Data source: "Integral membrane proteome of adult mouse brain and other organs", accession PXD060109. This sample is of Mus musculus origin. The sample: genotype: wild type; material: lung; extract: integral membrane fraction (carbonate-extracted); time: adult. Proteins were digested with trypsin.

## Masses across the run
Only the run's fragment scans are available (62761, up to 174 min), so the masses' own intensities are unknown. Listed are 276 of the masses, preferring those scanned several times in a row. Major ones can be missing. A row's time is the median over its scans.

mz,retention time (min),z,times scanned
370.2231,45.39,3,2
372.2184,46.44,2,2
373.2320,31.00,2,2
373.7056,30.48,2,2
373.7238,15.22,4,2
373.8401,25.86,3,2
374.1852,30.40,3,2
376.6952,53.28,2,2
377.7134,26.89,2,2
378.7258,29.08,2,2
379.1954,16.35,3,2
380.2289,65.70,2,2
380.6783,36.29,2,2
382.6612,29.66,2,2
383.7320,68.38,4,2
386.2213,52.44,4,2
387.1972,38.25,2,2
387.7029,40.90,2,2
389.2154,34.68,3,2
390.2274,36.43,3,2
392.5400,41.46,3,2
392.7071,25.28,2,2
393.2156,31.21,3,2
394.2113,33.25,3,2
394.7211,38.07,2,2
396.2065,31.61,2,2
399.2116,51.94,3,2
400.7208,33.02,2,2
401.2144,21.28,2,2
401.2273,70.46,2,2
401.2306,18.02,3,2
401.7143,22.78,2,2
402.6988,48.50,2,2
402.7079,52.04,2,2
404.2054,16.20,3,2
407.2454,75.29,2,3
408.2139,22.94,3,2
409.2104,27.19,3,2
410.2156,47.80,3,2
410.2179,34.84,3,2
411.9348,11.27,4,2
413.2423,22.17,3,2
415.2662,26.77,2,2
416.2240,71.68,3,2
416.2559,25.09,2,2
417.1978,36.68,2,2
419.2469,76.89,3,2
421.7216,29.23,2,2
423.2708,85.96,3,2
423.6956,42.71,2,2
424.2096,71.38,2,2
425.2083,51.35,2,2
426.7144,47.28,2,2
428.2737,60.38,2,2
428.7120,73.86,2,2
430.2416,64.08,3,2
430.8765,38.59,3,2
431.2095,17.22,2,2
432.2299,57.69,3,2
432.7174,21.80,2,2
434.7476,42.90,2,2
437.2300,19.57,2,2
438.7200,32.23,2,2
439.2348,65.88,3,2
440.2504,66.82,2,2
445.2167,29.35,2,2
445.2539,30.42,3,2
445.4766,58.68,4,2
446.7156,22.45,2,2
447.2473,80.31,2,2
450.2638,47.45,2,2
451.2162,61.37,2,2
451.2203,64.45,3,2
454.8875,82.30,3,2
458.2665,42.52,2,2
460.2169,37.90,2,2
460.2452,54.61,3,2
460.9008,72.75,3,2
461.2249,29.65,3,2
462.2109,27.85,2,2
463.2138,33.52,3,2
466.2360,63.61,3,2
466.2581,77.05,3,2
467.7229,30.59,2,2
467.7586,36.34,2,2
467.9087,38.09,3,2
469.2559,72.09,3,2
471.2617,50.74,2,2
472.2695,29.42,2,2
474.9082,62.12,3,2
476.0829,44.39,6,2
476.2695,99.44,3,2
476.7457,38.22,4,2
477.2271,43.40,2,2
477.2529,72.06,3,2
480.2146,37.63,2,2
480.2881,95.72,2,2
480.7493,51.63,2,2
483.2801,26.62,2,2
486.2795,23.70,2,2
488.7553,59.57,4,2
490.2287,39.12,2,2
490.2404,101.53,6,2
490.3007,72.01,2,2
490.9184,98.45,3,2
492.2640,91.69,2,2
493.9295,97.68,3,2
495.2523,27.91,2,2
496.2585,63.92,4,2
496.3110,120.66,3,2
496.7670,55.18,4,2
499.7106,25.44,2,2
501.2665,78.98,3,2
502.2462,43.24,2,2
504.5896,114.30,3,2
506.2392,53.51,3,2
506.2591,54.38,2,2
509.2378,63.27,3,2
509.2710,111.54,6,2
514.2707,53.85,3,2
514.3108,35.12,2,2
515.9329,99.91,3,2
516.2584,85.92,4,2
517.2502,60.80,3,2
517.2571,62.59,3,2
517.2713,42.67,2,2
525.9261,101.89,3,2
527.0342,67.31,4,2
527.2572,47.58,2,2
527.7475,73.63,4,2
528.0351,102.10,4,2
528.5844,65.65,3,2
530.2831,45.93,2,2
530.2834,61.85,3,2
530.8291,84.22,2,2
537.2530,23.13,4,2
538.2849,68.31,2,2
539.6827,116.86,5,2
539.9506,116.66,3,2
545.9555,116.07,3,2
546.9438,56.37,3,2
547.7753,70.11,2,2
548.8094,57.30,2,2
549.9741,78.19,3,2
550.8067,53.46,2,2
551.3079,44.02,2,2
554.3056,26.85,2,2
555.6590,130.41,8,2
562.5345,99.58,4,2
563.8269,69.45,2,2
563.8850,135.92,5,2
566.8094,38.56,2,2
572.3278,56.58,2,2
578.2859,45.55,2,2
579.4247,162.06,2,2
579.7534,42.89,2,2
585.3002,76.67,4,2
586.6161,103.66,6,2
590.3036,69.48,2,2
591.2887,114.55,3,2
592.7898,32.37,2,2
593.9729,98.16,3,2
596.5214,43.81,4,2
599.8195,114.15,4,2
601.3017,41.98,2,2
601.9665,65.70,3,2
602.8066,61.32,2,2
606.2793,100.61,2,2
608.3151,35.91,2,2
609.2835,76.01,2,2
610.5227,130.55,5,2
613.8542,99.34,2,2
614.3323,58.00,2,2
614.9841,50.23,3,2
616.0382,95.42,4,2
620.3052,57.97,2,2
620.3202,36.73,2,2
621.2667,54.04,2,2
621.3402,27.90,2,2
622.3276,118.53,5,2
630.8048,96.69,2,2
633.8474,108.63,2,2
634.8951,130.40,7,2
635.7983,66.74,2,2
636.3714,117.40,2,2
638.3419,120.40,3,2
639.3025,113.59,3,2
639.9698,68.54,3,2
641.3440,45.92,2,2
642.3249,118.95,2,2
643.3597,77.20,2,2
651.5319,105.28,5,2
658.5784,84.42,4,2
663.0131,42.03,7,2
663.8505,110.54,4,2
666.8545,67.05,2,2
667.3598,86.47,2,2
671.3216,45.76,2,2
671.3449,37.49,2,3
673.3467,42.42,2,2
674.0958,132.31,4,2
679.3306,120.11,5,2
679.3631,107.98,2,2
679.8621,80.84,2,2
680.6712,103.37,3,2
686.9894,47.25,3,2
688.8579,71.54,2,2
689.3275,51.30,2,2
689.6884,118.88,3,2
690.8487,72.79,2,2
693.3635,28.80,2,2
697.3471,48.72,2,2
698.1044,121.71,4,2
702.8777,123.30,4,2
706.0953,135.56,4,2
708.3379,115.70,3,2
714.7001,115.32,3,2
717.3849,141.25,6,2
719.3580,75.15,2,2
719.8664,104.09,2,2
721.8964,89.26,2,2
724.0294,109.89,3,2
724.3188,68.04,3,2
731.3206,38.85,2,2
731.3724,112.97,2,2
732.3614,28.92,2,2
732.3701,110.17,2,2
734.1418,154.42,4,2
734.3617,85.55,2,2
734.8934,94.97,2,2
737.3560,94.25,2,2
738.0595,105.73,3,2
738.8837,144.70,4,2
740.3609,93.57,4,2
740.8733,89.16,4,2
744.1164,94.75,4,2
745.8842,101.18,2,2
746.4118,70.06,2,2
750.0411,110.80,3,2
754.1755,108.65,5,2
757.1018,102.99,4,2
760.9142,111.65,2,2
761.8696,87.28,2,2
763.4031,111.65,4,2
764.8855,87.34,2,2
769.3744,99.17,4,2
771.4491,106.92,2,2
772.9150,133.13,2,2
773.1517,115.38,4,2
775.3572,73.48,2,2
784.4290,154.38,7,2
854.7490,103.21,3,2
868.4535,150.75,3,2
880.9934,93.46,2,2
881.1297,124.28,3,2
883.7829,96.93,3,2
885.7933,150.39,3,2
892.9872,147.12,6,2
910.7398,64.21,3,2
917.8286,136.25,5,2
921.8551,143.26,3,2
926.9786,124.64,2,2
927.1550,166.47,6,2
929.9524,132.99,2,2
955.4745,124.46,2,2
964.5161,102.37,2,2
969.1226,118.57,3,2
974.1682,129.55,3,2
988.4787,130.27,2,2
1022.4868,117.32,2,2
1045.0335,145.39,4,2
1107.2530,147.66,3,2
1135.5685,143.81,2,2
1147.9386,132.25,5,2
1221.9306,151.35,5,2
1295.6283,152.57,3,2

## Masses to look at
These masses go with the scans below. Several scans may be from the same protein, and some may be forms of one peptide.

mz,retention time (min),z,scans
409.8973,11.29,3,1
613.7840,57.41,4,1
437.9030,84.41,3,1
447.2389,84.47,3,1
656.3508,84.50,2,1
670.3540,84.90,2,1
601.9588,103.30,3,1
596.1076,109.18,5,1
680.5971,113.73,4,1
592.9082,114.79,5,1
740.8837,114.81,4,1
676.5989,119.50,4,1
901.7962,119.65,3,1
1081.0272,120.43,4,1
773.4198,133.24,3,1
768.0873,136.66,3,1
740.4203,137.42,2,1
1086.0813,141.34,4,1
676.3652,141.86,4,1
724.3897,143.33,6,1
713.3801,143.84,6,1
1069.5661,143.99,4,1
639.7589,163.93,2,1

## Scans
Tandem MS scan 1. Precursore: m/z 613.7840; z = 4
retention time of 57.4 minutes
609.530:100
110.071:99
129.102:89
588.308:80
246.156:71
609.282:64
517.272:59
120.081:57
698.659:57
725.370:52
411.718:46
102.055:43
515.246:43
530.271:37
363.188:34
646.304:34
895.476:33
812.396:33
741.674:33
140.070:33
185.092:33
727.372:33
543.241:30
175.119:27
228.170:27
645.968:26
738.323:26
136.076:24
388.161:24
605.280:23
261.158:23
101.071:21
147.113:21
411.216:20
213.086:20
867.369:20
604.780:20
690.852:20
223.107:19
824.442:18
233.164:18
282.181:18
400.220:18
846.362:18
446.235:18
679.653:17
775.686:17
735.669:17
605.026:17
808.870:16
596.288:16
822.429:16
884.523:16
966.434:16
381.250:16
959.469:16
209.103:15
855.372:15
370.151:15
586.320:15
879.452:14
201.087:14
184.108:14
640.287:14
Assignment: QTEGTYRPSSEEQFSHAAAEAR
Est. probability: 99%
Annotated peaks: a1 = 101.071, imm. E = 102.055, imm. H = 110.071, imm. F = 120.081, imm. Y = 136.076, y1 = 175.119, int(PS) = 185.092, int(AE) = 201.087, int(HA) = 209.103, b2-NH3 = 213.086, y2 = 246.156, y7++ = 363.188, y4 = 446.235, y5 = 517.272, y6 = 588.308, parent-H2O++++ = 609.282, parent-NH3++++ = 609.530, y17+++ = 645.968, y17+++ iso1 = 646.304, y18+++ = 679.653, y19+++ = 698.659, y7 = 725.370, b13-H2O++ = 738.323, y20+++ = 741.674, y15++ = 808.870, y8 = 812.396, b15-H2O++ = 855.372, y9 = 959.469

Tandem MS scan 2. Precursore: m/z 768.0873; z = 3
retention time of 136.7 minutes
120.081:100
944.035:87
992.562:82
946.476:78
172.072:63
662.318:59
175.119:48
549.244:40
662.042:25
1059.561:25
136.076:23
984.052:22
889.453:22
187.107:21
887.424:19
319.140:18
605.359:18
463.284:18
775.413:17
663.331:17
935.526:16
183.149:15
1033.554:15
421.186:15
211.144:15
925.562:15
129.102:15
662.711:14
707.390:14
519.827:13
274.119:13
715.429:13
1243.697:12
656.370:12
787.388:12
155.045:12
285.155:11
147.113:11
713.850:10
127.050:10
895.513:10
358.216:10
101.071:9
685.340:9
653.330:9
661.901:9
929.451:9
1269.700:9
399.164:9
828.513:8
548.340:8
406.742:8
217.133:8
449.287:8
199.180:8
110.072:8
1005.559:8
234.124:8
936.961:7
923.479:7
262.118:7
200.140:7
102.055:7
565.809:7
Assignment: GNFPPGPRPLPLLGNLLQMDR
Est. probability: 99%
Annotated peaks: imm. Q = 101.071, imm. F = 120.081, b2-NH3 = 155.045, b2 = 172.072, y1 = 175.119, int(PL-CO) = 183.149, int(PL) = 211.144, int(NF-CO) = 234.124, int(NF) = 262.118, int(LGN) = 285.155, b3 = 319.140, b4-NH3 = 399.164, y3 = 421.186, y4 = 549.244, b11++ = 565.809, y18+++ = 662.042, y6 = 775.413, y7 = 889.453, y16++ = 895.513, y8-NH3 = 929.451, y17-NH3++ = 935.526, y17++ = 944.035, y8 = 946.476, y18-NH3++ = 984.052, y18++ = 992.562, a10 = 1005.559, b10 = 1033.554, y9 = 1059.561, b12 = 1243.697, y11 = 1269.700

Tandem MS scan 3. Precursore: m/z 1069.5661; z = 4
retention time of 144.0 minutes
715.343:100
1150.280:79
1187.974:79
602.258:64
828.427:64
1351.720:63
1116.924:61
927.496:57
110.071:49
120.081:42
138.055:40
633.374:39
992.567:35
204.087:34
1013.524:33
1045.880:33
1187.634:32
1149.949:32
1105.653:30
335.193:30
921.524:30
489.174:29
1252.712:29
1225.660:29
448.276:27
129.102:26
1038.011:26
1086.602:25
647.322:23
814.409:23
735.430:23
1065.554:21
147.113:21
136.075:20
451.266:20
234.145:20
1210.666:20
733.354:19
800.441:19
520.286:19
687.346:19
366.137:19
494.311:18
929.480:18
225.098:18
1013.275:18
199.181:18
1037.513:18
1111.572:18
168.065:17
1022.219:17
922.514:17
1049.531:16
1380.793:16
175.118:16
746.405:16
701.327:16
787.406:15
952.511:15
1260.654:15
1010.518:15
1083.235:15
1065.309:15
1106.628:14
Assignment: LLSHC[Trioxidation]LLVTLASHHPADFTPAVHASLDKFLASVSTVLTSK
Est. probability: 20%
Other candidates: LLSHC[Trioxidation]LLVTLASHHPADFTPAVHASLDKFIASVSTVLTSK (prob. 20%)
Annotated peaks (first sequence): imm. H = 110.071, imm. F = 120.081, y1-H2O = 129.102, y1 = 147.113, a2 = 199.181, int(SH) = 225.098, y2 = 234.145, y3 = 335.193, y4 = 448.276, b4 = 451.266, int(LSHC[Trioxidation]) = 489.174, b5 = 602.258, a6 = 687.346, b6 = 715.343, y7 = 735.430, b14++ = 787.406, b7 = 828.427, y9 = 921.524, b8 = 927.496, y10 = 992.567, b9-H2O = 1010.518, parent-NH3++++ = 1065.309, parent-NH3++++ iso1 = 1065.554, y31+++ = 1083.235, y11 = 1105.653, y32+++ = 1116.924, y33+++ = 1149.949, y33+++ iso1 = 1150.280, y34+++ = 1187.634, y34+++ iso1 = 1187.974, y12 = 1252.712, y26++ = 1351.720, y13 = 1380.793

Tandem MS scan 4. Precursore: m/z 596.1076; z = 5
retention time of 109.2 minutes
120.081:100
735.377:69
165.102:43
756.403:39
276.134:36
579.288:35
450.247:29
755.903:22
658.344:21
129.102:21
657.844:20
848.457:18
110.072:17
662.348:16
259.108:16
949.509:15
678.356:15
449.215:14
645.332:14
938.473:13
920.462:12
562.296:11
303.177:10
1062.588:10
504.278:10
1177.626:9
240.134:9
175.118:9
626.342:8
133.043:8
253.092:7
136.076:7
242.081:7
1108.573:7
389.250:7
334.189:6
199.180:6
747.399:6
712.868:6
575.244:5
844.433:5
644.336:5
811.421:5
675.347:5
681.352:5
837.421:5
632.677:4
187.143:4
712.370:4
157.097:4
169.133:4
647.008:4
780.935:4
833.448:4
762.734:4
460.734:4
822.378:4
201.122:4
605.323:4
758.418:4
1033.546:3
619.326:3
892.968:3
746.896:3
Assignment: EKYGDVFTVHLGPRPVVM[Oxidation]LC[Carbamidomethyl]GTDTIR
Est. probability: 90%
Annotated peaks: imm. H = 110.072, imm. F = 120.081, imm. C(cam) = 133.043, imm. Y = 136.076, y1 = 175.118, b2-H2O = 240.134, y3 = 389.250, y4 = 504.278, b5-H2O = 575.244, y5 = 605.323, y6-H2O = 644.336, b11++ = 645.332, y6 = 662.348, b18+++ = 681.352, y7 = 822.378, y15++ = 844.433

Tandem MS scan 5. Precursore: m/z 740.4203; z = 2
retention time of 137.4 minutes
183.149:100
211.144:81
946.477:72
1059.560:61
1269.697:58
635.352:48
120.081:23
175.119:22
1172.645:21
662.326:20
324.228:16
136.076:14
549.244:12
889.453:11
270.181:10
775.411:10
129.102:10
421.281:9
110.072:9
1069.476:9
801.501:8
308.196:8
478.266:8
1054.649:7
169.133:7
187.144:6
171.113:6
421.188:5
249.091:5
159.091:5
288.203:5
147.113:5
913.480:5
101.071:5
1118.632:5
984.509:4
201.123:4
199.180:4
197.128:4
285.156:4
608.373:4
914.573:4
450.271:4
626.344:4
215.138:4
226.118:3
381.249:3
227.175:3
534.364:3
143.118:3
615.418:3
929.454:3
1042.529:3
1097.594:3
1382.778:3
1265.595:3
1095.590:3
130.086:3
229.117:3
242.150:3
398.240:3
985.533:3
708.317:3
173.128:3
Against scan 2, this peptide measures about 822.41 Da lighter. Recurring here: scan 2's y1, y3, y4, y6, y7, y8, y9 and y11. Moved by the same mass: scan 2's b10 to 211.144 (b2 here), b12 to 421.281 (b4 here).
Assignment: PLPLLGNLLQMDR
Est. probability: 99%
Annotated peaks: imm. Q = 101.071, int(LG-CO) = 143.118, int(LG) = 171.113, y1 = 175.119, a2 = 183.149, int(LL-CO) = 199.180, b2 = 211.144, int(LL) = 227.175, int(LQ) = 242.150, int(LGN) = 285.156, b3 = 308.196, int(LPL) = 324.228, int(PLLG) = 381.249, int(LLGN) = 398.240, y3 = 421.188, b4 = 421.281, b5 = 534.364, y4 = 549.244, int(PLLGNL) = 608.373, y11-H2O++ = 626.344, y11++ = 635.352, y5 = 662.326, y6 = 775.411, y7 = 889.453, b9-NH3 = 914.573, y8-NH3 = 929.454, y8 = 946.477, y9-NH3 = 1042.529, y9 = 1059.560, y10 = 1172.645, y11 = 1269.697, y12 = 1382.778

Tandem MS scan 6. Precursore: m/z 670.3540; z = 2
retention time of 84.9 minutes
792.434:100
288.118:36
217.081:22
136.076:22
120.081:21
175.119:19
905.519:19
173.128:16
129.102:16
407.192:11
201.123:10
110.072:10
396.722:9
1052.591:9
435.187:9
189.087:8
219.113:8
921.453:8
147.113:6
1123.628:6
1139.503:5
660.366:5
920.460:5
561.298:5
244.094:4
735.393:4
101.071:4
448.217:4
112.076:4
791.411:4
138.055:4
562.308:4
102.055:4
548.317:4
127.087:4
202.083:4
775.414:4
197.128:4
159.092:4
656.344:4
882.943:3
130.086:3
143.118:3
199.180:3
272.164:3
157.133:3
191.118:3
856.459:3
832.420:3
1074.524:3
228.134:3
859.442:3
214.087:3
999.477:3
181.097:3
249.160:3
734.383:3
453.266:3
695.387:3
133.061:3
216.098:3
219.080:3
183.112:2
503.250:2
Assignment: SEAFLPFSTGKR
Est. probability: 99%
Annotated peaks: imm. E = 102.055, imm. F = 120.081, y1 = 175.119, a2 = 189.087, int(AF-CO) = 191.118, b2 = 217.081, int(AF) = 219.113, b3 = 288.118, y7++ = 396.722, a4 = 407.192, b4 = 435.187, y8++ = 453.266, y5 = 548.317, y10++ = 562.308, y6 = 695.387, y7-NH3 = 775.414, y7 = 792.434, y8 = 905.519, y9 = 1052.591, y10 = 1123.628

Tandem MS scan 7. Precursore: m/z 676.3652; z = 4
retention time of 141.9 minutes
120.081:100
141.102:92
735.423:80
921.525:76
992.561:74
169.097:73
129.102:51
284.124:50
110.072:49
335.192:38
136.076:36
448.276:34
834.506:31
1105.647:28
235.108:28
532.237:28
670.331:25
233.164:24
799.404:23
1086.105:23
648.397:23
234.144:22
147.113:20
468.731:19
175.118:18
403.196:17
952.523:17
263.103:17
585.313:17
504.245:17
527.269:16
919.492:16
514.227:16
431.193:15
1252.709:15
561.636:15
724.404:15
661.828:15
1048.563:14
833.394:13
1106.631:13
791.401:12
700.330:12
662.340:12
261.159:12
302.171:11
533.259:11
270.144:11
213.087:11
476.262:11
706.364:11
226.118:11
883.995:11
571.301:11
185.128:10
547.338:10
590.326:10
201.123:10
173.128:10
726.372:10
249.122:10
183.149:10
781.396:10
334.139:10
Assignment: PADFTPAVHASLDKFLASVSTVLTSK
Est. probability: 50%
Other candidates: PADFTPAVHASLDKFIASVSTVLTSK (prob. 50%)
Annotated peaks (first sequence): imm. H = 110.072, imm. F = 120.081, y1-H2O = 129.102, a2 = 141.102, y1 = 147.113, b2 = 169.097, int(SL-CO) = 173.128, int(LA) = 185.128, int(SL) = 201.123, int(FL-CO) = 233.164, y2 = 234.144, int(DF-CO) = 235.108, int(FT) = 249.122, int(FL) = 261.159, int(DF) = 263.103, int(TPA) = 270.144, b3 = 284.124, int(LTS) = 302.171, int(ADF) = 334.139, y3 = 335.192, a4 = 403.196, b4 = 431.193, y4 = 448.276, b9++ = 468.731, int(PAVHA) = 476.262, b10++ = 504.245, b5-H2O = 514.227, b5 = 532.237, y5 = 547.338, y6 = 648.397, b13++ = 661.828, b7 = 700.330, y21+++ = 724.404, y7 = 735.423, b8-H2O = 781.396, b8 = 799.404, y17++ = 883.995, y9 = 921.525, y18++ = 952.523, y10 = 992.561, y21++ = 1086.105, y11 = 1105.647, y12 = 1252.709

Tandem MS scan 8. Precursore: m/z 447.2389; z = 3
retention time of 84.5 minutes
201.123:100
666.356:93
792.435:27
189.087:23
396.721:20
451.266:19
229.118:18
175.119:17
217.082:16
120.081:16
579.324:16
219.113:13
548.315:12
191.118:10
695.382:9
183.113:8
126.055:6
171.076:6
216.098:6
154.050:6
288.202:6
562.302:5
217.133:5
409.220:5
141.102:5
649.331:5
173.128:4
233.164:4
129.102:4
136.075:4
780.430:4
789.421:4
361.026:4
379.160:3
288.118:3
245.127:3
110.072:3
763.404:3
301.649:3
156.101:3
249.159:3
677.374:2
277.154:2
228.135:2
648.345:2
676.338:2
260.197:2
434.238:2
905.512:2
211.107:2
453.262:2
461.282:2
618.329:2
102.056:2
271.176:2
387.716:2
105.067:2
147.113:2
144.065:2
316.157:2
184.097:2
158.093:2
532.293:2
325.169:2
The same neutral mass as scan 6, in a different charge state and at about the same time. The peaks in common include scan 6's b3, y1, y5, y6, y7, y7++, y8 and y8++.
Assignment: SEAFLPFSTGKR
Est. probability: 99%
Annotated peaks: imm. E = 102.056, imm. F = 120.081, y1-NH3 = 158.093, y1 = 175.119, a2 = 189.087, b2 = 217.082, b3 = 288.118, y7-H2O++ = 387.716, y7++ = 396.721, y8++ = 453.262, y4 = 461.282, y5 = 548.315, y11-NH3++ = 618.329, y6-H2O = 677.374, y6 = 695.382, y7 = 792.435, y8 = 905.512

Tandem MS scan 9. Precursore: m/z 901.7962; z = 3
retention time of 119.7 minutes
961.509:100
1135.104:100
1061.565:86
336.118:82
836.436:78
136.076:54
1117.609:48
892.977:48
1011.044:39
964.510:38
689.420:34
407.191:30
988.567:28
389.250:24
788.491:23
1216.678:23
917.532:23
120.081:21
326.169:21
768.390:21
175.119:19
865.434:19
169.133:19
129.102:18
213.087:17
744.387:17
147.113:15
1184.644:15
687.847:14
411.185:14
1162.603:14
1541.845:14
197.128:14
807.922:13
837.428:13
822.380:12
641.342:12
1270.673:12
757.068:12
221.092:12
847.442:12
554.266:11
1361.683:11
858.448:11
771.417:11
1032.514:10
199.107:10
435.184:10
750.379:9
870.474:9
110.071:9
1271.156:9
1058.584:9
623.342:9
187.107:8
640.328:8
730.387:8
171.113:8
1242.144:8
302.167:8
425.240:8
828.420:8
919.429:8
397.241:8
Against scan 4, this peptide measures about 273.13 Da lighter. The peaks in common include that scan's y1, y3 and y7.
Assignment: YGDVFTVHLGPRPVVMLC[Carbamidomethyl]GTDTIR
Est. probability: 99%
Annotated peaks: imm. H = 110.071, imm. F = 120.081, imm. Y = 136.076, int(PV-CO) = 169.133, int(LG) = 171.113, y1 = 175.119, int(PV) = 197.128, b2 = 221.092, b3 = 336.118, y3 = 389.250, a4 = 407.191, b4 = 435.184, y14++ = 807.922, y7 = 822.380, y15++ = 836.436, y23+++ = 847.442, y16++ = 892.977, b8 = 919.429, y17++ = 961.509, y18++ = 1011.044, b9 = 1032.514, y19++ = 1061.565, y20++ = 1135.104, y21++ = 1184.644, y22++ = 1242.144, y23++ = 1270.673, y12 = 1361.683

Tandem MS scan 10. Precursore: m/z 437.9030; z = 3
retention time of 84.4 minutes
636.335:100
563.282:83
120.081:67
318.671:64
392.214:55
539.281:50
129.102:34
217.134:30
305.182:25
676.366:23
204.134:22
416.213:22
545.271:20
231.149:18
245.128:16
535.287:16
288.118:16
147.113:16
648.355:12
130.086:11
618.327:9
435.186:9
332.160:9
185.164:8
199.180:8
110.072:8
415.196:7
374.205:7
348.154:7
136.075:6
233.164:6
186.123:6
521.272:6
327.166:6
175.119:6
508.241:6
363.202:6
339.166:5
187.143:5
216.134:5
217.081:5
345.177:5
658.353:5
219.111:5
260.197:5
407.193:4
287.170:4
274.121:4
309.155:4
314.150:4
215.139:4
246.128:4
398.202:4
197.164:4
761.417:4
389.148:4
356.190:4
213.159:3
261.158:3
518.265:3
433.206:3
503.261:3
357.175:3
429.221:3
Assignment: KSEAFLPFSTGK
Est. probability: 99%
Annotated peaks: imm. F = 120.081, y1-H2O = 129.102, y1-NH3 = 130.086, y1 = 147.113, y2-H2O = 186.123, y2 = 204.134, b2 = 216.134, int(SE) = 217.081, int(PF-CO) = 217.134, int(AF) = 219.111, int(FL-CO) = 233.164, int(PF) = 245.128, int(FL) = 261.158, y3-H2O = 287.170, int(SEA) = 288.118, y3 = 305.182, int(PFS-H2O) = 314.150, y6++ = 318.671, b3-H2O = 327.166, int(PFS) = 332.160, b3 = 345.177, int(EAF) = 348.154, y4-H2O = 374.205, y4 = 392.214, b4-H2O = 398.202, b4 = 416.213, int(PFST) = 433.206, int(SEAF) = 435.186, y5-H2O = 521.272, a5 = 535.287, y5 = 539.281, b5-H2O = 545.271, b5 = 563.282, y6-H2O = 618.327, y6 = 636.335, b6-H2O = 658.353, b6 = 676.366

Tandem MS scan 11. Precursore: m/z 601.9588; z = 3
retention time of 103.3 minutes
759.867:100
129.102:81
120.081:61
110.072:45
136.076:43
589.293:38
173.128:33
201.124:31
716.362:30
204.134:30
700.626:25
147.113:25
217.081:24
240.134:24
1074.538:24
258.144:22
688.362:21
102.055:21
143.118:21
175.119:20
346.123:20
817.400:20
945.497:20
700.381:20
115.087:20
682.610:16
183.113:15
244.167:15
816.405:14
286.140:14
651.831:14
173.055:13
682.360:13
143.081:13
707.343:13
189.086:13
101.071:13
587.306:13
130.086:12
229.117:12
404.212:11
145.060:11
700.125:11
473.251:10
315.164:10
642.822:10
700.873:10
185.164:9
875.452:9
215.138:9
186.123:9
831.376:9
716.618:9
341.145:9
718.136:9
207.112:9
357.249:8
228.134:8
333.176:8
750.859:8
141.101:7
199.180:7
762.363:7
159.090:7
Assignment: DGLSEEVEKEVGQAEGK
Est. probability: 99%
Annotated peaks: imm. Q = 101.071, imm. E = 102.055, y1-H2O = 129.102, y1-NH3 = 130.086, a2 = 145.060, y1 = 147.113, b2 = 173.055, y2-H2O = 186.123, y2 = 204.134, a3 = 258.144, b3 = 286.140, y3-H2O = 315.164, y3 = 333.176, int(SEE) = 346.123, y4 = 404.212, y9++ = 473.251, y11++ = 587.306, y6 = 589.293, y12-H2O++ = 642.822, y12++ = 651.831, y7 = 688.362, y13-H2O++ = 707.343, y13++ = 716.362, y14-H2O++ = 750.859, y14++ = 759.867, y15++ = 816.405, y8 = 817.400, y9 = 945.497, y10 = 1074.538

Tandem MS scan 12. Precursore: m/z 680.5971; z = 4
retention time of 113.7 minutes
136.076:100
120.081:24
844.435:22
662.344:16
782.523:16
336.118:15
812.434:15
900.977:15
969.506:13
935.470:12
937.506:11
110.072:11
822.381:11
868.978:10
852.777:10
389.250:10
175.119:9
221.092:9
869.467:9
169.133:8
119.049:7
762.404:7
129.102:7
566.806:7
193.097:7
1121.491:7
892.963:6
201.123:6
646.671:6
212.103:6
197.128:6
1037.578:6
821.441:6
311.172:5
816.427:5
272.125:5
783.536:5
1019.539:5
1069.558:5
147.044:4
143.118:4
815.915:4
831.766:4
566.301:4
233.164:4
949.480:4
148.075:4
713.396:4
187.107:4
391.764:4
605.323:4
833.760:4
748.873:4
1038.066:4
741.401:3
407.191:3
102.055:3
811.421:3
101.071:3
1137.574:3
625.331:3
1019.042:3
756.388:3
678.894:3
Compared with scan 9, the neutral mass is about 15.99 Da heavier. Shared peaks include scan 9's b2, b3, y1, y3 and y7. Shifted by that mass, divided by the ion's charge: scan 9's y14++ to 815.915, y15++ to 844.435, y16++ to 900.977, y17++ to 969.506, y18++ to 1019.042.
Assignment: YGDVFTVHLGPRPVVM[Oxidation]LC[Carbamidomethyl]GTDTIR
Est. probability: 99%
Annotated peaks: imm. H = 110.072, imm. F = 120.081, imm. Y = 136.076, int(PV-CO) = 169.133, y1 = 175.119, a2 = 193.097, int(PV) = 197.128, int(TV) = 201.123, b2 = 221.092, int(GDV) = 272.125, b3 = 336.118, y3 = 389.250, y5 = 605.323, y17+++ = 646.671, y6 = 662.344, y20+++ = 762.404, y15-CH4SO++ = 812.434, y14++ = 815.915, y7 = 822.381, y22+++ = 833.760, y15++ = 844.435, y23+++ = 852.777, y16-CH4SO++ = 868.978, b16++ = 892.963, y16++ = 900.977, y8 = 935.470, y17-CH4SO++ = 937.506, y17++ = 969.506, y18++ = 1019.042, y18++ iso1 = 1019.539, y19++ = 1069.558

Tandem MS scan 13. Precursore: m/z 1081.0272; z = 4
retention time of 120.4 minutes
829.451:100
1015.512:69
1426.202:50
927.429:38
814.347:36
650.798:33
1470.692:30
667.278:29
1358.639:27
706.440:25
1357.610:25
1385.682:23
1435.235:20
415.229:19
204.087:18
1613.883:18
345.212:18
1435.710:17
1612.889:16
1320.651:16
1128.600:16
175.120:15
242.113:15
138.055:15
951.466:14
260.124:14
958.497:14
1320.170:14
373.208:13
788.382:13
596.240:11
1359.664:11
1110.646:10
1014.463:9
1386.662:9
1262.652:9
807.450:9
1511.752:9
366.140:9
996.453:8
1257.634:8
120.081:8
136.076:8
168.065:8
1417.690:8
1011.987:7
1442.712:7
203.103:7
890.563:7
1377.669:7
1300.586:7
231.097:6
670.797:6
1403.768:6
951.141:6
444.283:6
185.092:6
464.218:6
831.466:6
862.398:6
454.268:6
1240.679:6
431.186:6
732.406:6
Assignment: [Acetyl]-SHNSQAFLSTNAGLPPSYETIKEEYGVTELGEPSNSAVVR
Est. probability: 90%
Annotated peaks: imm. F = 120.081, imm. Y = 136.076, y1 = 175.120, int(PS) = 185.092, int(ET-CO) = 203.103, int(ET) = 231.097, y8++ = 415.229, b8++ = 464.218, b5 = 596.240, b12++ = 650.798, b6 = 667.278, b13-NH3++ = 670.797, y7 = 732.406, b7 = 814.347, y8 = 829.451, b8 = 927.429, y26+++ = 951.141, y9 = 958.497, b9-H2O = 996.453, b9 = 1014.463, y10 = 1015.512, y11 = 1128.600, y12 = 1257.634, b12 = 1300.586, b13 = 1357.610, y25++ = 1377.669, y26-NH3++ = 1417.690, y26++ = 1426.202, b14 = 1470.692

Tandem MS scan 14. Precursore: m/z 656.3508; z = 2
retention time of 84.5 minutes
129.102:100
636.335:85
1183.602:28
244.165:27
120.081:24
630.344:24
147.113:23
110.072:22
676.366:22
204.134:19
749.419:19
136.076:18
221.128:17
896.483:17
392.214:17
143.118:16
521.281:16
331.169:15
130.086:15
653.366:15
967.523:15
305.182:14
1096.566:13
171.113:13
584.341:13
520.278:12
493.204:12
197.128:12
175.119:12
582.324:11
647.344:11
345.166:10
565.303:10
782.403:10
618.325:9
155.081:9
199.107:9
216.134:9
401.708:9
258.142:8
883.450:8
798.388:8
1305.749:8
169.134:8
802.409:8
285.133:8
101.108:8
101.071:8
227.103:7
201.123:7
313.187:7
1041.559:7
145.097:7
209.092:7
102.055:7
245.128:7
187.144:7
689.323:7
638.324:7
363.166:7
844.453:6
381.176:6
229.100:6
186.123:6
The same neutral mass as scan 10, at another charge and at about the same time. Shared peaks include scan 10's b2, b6, y1, y2, y3, y4 and y6.
Assignment: KSEAFLPFSTGK
Est. probability: 99%
Annotated peaks: a1 = 101.108, imm. E = 102.055, imm. F = 120.081, y1-H2O = 129.102, y1-NH3 = 130.086, y1 = 147.113, y2-H2O = 186.123, b2-NH3 = 199.107, y2 = 204.134, b2 = 216.134, y3 = 305.182, y4 = 392.214, y6-H2O = 618.325, y6 = 636.335, parent-H2O++ = 647.344, b6 = 676.366, y7 = 749.419, y8 = 896.483, y9 = 967.523, y10 = 1096.566, y11 = 1183.602

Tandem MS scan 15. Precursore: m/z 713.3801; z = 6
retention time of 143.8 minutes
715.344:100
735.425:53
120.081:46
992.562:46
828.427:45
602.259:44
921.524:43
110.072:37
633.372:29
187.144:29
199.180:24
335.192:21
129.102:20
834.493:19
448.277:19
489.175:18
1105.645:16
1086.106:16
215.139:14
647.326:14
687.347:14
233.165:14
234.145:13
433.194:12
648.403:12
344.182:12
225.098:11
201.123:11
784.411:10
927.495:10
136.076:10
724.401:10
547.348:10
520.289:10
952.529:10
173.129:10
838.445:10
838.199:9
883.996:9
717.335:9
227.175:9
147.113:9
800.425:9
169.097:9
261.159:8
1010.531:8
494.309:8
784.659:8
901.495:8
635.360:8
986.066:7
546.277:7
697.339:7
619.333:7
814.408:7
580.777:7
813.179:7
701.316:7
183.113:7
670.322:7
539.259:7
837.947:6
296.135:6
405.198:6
Assignment: LLSHC[Trioxidation]LLVTLASHHPADFTPAVHASLDKFLASVSTVLTSK
Est. probability: 45%
Other candidates: LLSHC[Trioxidation]LLVTLASHHPADFTPAVHASLDKFIASVSTVLTSK (prob. 45%)
Annotated peaks (first sequence): imm. H = 110.072, imm. F = 120.081, y1-H2O = 129.102, y1 = 147.113, int(PA) = 169.097, int(LS-CO) = 173.129, int(LS-H2O) = 183.113, int(TL-CO) = 187.144, a2 = 199.180, int(LS) = 201.123, int(TL) = 215.139, int(SH) = 225.098, b2 = 227.175, int(FL-CO) = 233.165, y2 = 234.145, int(FL) = 261.159, int(ASH) = 296.135, y3 = 335.192, int(ASHH) = 433.194, y4 = 448.277, int(LSHC[Trioxidation]) = 489.175, y5 = 547.348, b5 = 602.259, y18+++ = 635.360, a6 = 687.347, b6-H2O = 697.339, b6 = 715.344, y21+++ = 724.401, y7 = 735.425, b7 = 828.427, y8 = 834.493, y17++ = 883.996, y9 = 921.524, b8 = 927.495, y18++ = 952.529, y10 = 992.562, b9-H2O = 1010.531, y21++ = 1086.106, y11 = 1105.645

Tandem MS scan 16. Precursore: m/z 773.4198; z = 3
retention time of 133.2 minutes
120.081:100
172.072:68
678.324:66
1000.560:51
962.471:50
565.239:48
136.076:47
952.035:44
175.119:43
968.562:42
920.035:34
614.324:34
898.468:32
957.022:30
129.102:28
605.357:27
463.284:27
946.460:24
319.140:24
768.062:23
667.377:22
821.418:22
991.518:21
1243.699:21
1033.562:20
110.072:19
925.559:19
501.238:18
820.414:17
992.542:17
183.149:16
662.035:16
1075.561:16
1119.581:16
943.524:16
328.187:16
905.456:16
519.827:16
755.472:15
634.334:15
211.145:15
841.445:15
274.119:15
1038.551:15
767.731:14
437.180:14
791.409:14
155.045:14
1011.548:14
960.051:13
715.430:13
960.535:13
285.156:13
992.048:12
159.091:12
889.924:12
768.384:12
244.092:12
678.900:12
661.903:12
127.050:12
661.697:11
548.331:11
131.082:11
Compared with scan 2, the neutral mass is about 16.00 Da heavier. Recurring here: scan 2's b2, b3, b10, b12 and y1. Shifted by that mass: that scan's y3 to 437.180, y4 to 565.239, y6 to 791.409, y7 to 905.456, y8 to 962.471.
Assignment: GNFPPGPRPLPLLGNLLQM[Oxidation]DR
Est. probability: 99%
Annotated peaks: imm. F = 120.081, b2-NH3 = 155.045, b2 = 172.072, y1 = 175.119, int(PL-CO) = 183.149, int(PL) = 211.145, y4-H2O++ = 274.119, int(LGN) = 285.156, b3 = 319.140, y3 = 437.180, y4-CH4SO = 501.238, y4 = 565.239, y5-CH4SO = 614.324, y18+++ = 667.377, y5 = 678.324, b13++ = 678.900, y6 = 791.409, y7 = 905.456, y17-CH4SO++ = 920.035, y17-NH3++ = 943.524, y17++ = 952.035, y8 = 962.471, y18-CH4SO++ = 968.562, y18-NH3++ = 992.048, y18-NH3++ iso1 = 992.542, y18++ = 1000.560, b10 = 1033.562, y9 = 1075.561, b12 = 1243.699

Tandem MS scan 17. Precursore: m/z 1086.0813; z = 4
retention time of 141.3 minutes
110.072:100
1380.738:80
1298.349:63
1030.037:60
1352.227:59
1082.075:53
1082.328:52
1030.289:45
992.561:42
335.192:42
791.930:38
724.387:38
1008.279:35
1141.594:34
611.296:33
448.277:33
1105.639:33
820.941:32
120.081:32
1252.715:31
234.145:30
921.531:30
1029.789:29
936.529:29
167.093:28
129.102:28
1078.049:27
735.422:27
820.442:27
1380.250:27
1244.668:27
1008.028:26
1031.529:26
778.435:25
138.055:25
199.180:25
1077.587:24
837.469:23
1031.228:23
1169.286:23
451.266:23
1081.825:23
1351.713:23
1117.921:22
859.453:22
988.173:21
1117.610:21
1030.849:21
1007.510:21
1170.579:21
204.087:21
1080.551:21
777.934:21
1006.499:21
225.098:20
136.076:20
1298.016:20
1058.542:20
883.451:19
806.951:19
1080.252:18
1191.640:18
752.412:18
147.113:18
Assignment: LLSHC[Carbamidomethyl]LLVTLASHHPADFTPAVH[Carbamidomethyl]ASLDKFLASVSTVLTSK
Est. probability: 10%
Other candidates: LLSHC[Carbamidomethyl]LLVTLASHHPADFTPAVH[Carbamidomethyl]ASLDKFIASVSTVLTSK (prob. 10%); LLSHC[Carbamidomethyl]LLVTLASHHPADFTPAVHASLDK[Carbamidomethyl]FLASVSTVLTSK (prob. 10%)
Annotated peaks (first sequence): imm. H = 110.072, imm. F = 120.081, y1-H2O = 129.102, y1 = 147.113, a2 = 199.180, y2 = 234.145, y3 = 335.192, y4 = 448.277, b4 = 451.266, b5 = 611.296, b6 = 724.387, y7 = 735.422, b14++ = 791.930, b7 = 837.469, y9 = 921.531, b8 = 936.529, y10 = 992.561, parent-NH3++++ = 1081.825, parent-NH3++++ iso1 = 1082.075, parent-NH3++++ iso2 = 1082.328, y11 = 1105.639, b21++ = 1141.594, y12 = 1252.715

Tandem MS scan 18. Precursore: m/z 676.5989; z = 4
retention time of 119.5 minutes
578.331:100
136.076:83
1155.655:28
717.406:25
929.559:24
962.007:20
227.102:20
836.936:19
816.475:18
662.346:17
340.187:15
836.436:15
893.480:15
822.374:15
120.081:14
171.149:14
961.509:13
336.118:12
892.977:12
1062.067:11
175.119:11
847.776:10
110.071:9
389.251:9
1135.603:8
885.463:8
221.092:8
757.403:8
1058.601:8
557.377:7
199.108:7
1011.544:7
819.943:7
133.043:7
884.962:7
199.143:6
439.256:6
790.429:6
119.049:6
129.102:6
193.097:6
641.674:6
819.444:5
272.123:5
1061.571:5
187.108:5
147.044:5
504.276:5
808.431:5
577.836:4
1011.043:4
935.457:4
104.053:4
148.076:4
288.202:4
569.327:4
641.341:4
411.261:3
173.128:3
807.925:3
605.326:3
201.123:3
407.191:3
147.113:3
Same neutral mass as scan 9, at another charge and at about the same time. Recurring here: scan 9's y3, y7, y14++, y15++, y16++, y17++, y18++ and y19++.
Assignment: YGDVFTVHLGPRPVVMLC[Carbamidomethyl]GTDTIR
Est. probability: 99%
Annotated peaks: imm. M = 104.053, imm. H = 110.071, imm. F = 120.081, imm. C(cam) = 133.043, imm. Y = 136.076, y1 = 175.119, a2 = 193.097, b2 = 221.092, int(GDV) = 272.123, y2 = 288.202, b3 = 336.118, y3 = 389.251, y4 = 504.276, y5 = 605.326, y17+++ = 641.341, y17+++ iso1 = 641.674, y6 = 662.346, y14++ = 807.925, y14++ iso1 = 808.431, b15++ = 819.444, b15++ iso1 = 819.943, y7 = 822.374, y15++ = 836.436, y15++ iso1 = 836.936, b16++ = 884.962, b16++ iso1 = 885.463, y16++ = 892.977, y16++ iso1 = 893.480, y8 = 935.457, y17++ = 961.509, y17++ iso1 = 962.007, y18++ = 1011.043, y18++ iso1 = 1011.544, y19++ = 1061.571, y19++ iso1 = 1062.067

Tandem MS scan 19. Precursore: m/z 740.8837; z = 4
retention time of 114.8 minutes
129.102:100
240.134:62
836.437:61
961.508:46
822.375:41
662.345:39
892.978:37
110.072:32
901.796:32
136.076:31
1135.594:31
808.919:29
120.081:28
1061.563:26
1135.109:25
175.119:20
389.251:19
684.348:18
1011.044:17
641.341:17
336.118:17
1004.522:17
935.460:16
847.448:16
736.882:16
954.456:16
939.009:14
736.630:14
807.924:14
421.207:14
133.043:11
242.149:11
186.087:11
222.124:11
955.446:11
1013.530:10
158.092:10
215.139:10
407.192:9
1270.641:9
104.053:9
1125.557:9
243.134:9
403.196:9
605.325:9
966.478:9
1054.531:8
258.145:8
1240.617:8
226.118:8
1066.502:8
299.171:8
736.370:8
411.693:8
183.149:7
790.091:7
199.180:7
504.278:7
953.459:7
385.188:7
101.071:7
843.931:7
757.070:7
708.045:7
Against scan 4, this peptide measures about 16.00 Da lighter. Shared peaks include that scan's y1, y3, y4, y5, y6 and y7. Shifted by that mass, divided by the ion's charge: that scan's y15++ to 836.437.
Assignment: EKYGDVFTVHLGPRPVVMLC[Carbamidomethyl]GTDTIR
Est. probability: 99%
Annotated peaks: imm. M = 104.053, imm. H = 110.072, imm. F = 120.081, imm. C(cam) = 133.043, imm. Y = 136.076, y1-NH3 = 158.092, y1 = 175.119, int(TI) = 215.139, b2-H2O = 240.134, b2 = 258.145, int(YGD) = 336.118, y3 = 389.251, b3-H2O = 403.196, y7++ = 411.693, b3 = 421.207, y4 = 504.278, y5 = 605.325, y17+++ = 641.341, y6 = 662.345, y19+++ = 708.045, parent-NH3++++ = 736.630, parent-NH3++++ iso1 = 736.882, y20+++ = 757.070, y21+++ = 790.091, y14++ = 807.924, y7 = 822.375, y15++ = 836.437, y23+++ = 847.448, y16++ = 892.978, y24+++ = 901.796, y8 = 935.460, b17-H2O++ = 939.009, y17++ = 961.508, b18-H2O++ = 1004.522, y18++ = 1011.044, b18++ = 1013.530, y19++ = 1061.563, y9 = 1066.502, y20++ = 1135.109

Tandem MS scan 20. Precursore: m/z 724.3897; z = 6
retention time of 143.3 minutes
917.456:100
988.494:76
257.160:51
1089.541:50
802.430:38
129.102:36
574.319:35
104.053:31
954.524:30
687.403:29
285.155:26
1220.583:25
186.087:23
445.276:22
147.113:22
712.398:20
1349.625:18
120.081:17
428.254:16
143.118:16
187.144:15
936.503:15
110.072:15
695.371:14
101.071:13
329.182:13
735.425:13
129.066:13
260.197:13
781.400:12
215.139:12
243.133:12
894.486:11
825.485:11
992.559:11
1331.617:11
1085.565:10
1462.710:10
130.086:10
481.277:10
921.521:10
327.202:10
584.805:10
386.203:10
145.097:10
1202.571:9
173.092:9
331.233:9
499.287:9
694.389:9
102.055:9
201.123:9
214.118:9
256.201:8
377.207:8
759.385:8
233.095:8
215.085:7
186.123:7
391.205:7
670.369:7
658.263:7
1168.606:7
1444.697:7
Assignment: LLSH[Carbamidomethyl]C[Carbamidomethyl]LLVTLASHHPADFTPAVHASLDKFLASVSTVLTSK
Est. probability: 25%
Other candidates: [Carbamidomethyl]-LLSHC[Carbamidomethyl]LLVTLASHHPADFTPAVHASLDKFLASVSTVLTSK (prob. 5%); [Carbamidomethyl]-LLSHC[Carbamidomethyl]LLVTLASHHPADFTPAVHASLDKFIASVSTVLTSK (prob. 5%)
Annotated peaks (first sequence): imm. H = 110.072, imm. F = 120.081, y1-H2O = 129.102, y1-NH3 = 130.086, y1 = 147.113, b6++ = 391.205, y14+++ = 499.287, y7 = 735.425, b6 = 781.400, b7 = 894.486, y9 = 921.521, y10 = 992.559

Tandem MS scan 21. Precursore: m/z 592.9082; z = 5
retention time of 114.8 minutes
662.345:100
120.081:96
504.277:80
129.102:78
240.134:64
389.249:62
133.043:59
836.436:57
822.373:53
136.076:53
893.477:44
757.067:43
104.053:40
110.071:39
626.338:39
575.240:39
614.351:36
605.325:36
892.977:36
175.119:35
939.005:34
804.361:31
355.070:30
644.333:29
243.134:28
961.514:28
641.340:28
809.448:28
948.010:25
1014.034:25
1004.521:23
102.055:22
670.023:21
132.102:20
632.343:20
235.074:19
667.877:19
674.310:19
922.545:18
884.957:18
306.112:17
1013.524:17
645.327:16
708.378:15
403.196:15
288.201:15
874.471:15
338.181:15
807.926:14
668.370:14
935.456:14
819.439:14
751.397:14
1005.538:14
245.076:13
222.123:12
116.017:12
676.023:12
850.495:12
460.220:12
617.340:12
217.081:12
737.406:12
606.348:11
The same neutral mass as scan 19, at another charge and at about the same time. Shared peaks include that scan's y7, y8, y14++, y15++, y16++, y17++, y17+++ and y20+++.
Assignment: EKYGDVFTVHLGPRPVVMLC[Carbamidomethyl]GTDTIR
Est. probability: 99%
Annotated peaks: a1 = 102.055, imm. M = 104.053, imm. H = 110.071, imm. F = 120.081, imm. C(cam) = 133.043, imm. Y = 136.076, y1 = 175.119, int(TD) = 217.081, b2-H2O = 240.134, y2 = 288.201, int(TVH) = 338.181, y3 = 389.249, b3-H2O = 403.196, b4-H2O = 460.220, y4 = 504.277, b5-H2O = 575.240, y5 = 605.325, b17+++ = 632.343, y17+++ = 641.340, y6-H2O = 644.333, b11++ = 645.327, y6 = 662.345, b6-H2O = 674.310, b18+++ = 676.023, y20+++ = 757.067, y7-H2O = 804.361, y14++ = 807.926, y7 = 822.373, y15++ = 836.436, y16++ = 892.977, y16++ iso1 = 893.477, y8 = 935.456, b17-H2O++ = 939.005, b17++ = 948.010, y17++ = 961.514, b18-H2O++ = 1004.521, b18++ = 1013.524, b18++ iso1 = 1014.034

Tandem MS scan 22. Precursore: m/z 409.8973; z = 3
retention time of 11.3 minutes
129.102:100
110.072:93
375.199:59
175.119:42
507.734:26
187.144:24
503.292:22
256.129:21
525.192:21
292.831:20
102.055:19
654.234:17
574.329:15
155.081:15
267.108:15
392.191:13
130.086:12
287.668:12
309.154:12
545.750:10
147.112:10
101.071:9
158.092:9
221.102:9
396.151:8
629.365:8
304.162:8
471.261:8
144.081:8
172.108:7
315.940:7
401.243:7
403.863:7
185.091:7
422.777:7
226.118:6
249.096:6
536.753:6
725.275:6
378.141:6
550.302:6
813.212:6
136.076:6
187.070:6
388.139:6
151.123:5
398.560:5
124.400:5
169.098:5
Assignment: unknown
A peptide near this m/z would explain some peaks: HEEEEAKAER, charge 3, m/z 409.86; its peaks: y1 = 175.119, b2 = 267.108, y2 = 304.162, y3 = 375.199, b3 = 396.151, y4 = 503.292, b4 = 525.192, y5 = 574.329, b5 = 654.234, b6 = 725.275

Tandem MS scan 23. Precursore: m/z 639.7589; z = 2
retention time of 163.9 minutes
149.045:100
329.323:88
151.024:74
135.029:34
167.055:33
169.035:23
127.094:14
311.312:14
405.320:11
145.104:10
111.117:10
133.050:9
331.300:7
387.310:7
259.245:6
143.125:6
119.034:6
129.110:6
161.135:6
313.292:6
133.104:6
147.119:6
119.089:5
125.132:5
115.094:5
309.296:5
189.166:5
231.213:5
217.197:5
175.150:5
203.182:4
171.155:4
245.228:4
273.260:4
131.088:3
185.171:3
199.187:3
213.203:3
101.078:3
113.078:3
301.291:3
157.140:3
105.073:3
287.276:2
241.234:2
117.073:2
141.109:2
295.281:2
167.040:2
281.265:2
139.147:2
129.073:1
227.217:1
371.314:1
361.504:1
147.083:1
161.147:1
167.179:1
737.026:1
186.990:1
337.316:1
Assignment: unidentified

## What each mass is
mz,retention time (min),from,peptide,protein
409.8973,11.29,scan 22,unassigned,-
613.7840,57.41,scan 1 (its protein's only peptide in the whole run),QTEGTYRPSSEEQFSHAAAEAR,Crb3 (rests on one peptide)
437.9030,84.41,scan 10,KSEAFLPFSTGK,a variant or close relative of Cyp2b10
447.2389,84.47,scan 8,SEAFLPFSTGKR,a variant or close relative of Cyp2b10
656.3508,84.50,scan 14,KSEAFLPFSTGK,a variant or close relative of Cyp2b10
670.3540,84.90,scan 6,SEAFLPFSTGKR,a variant or close relative of Cyp2b10
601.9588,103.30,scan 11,DGLSEEVEKEVGQAEGK,Xk
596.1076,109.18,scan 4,EKYGDVFTVHLGPRPVVM[Oxidation]LC[Carbamidomethyl]GTDTIR,Cyp2b10 (or a close relative)
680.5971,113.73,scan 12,YGDVFTVHLGPRPVVM[Oxidation]LC[Carbamidomethyl]GTDTIR,Cyp2b10 (or a close relative)
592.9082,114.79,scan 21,EKYGDVFTVHLGPRPVVMLC[Carbamidomethyl]GTDTIR,Cyp2b10 (or a close relative)
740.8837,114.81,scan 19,EKYGDVFTVHLGPRPVVMLC[Carbamidomethyl]GTDTIR,Cyp2b10 (or a close relative)
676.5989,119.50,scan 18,YGDVFTVHLGPRPVVMLC[Carbamidomethyl]GTDTIR,Cyp2b10 (or a close relative)
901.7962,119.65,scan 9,YGDVFTVHLGPRPVVMLC[Carbamidomethyl]GTDTIR,Cyp2b10 (or a close relative)
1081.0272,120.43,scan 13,[Acetyl]-SHNSQAFLSTNAGLPPSYETIKEEYGVTELGEPSNSAVVR,Ifitm2
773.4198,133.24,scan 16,GNFPPGPRPLPLLGNLLQM[Oxidation]DR,Cyp2b10
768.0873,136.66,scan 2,GNFPPGPRPLPLLGNLLQMDR,Cyp2b10
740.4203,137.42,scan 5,PLPLLGNLLQMDR,Cyp2b10 (or a close relative)
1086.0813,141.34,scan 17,LLSHC[Carbamidomethyl]LLVTLASHHPADFTPAVH[Carbamidomethyl]ASLDKFLASVSTVLTSK (only a guess),"Hba (or a close relative), if the peptide is right"
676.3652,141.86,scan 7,PADFTPAVHASLDKFLASVSTVLTSK (I or L uncertain),Hba (or a close relative)
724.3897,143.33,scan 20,LLSH[Carbamidomethyl]C[Carbamidomethyl]LLVTLASHHPADFTPAVHASLDKFLASVSTVLTSK (only a guess),"Hba (or a close relative), if the peptide is right"
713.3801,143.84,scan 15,LLSHC[Trioxidation]LLVTLASHHPADFTPAVHASLDKFLASVSTVLTSK (I or L uncertain),Hba (or a close relative)
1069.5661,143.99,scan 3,LLSHC[Trioxidation]LLVTLASHHPADFTPAVHASLDKFLASVSTVLTSK (only a guess),"Hba (or a close relative), if the peptide is right"
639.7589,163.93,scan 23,unassigned,-

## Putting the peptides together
- Scans 2, 4, 5, 6, 8, 9, 10, 12, 14, 16, 18, 19 and 21: 6 peptides of Cytochrome P450 (Cyp2b10, G3X8Q9) or of its close relatives.
- Scans 7 and 15: 2 peptides of Hemoglobin subunit alpha (Hba, P01942). These scans cover residues 101-140 of its 142 residues. Scans 3, 17 and 20 may belong here too.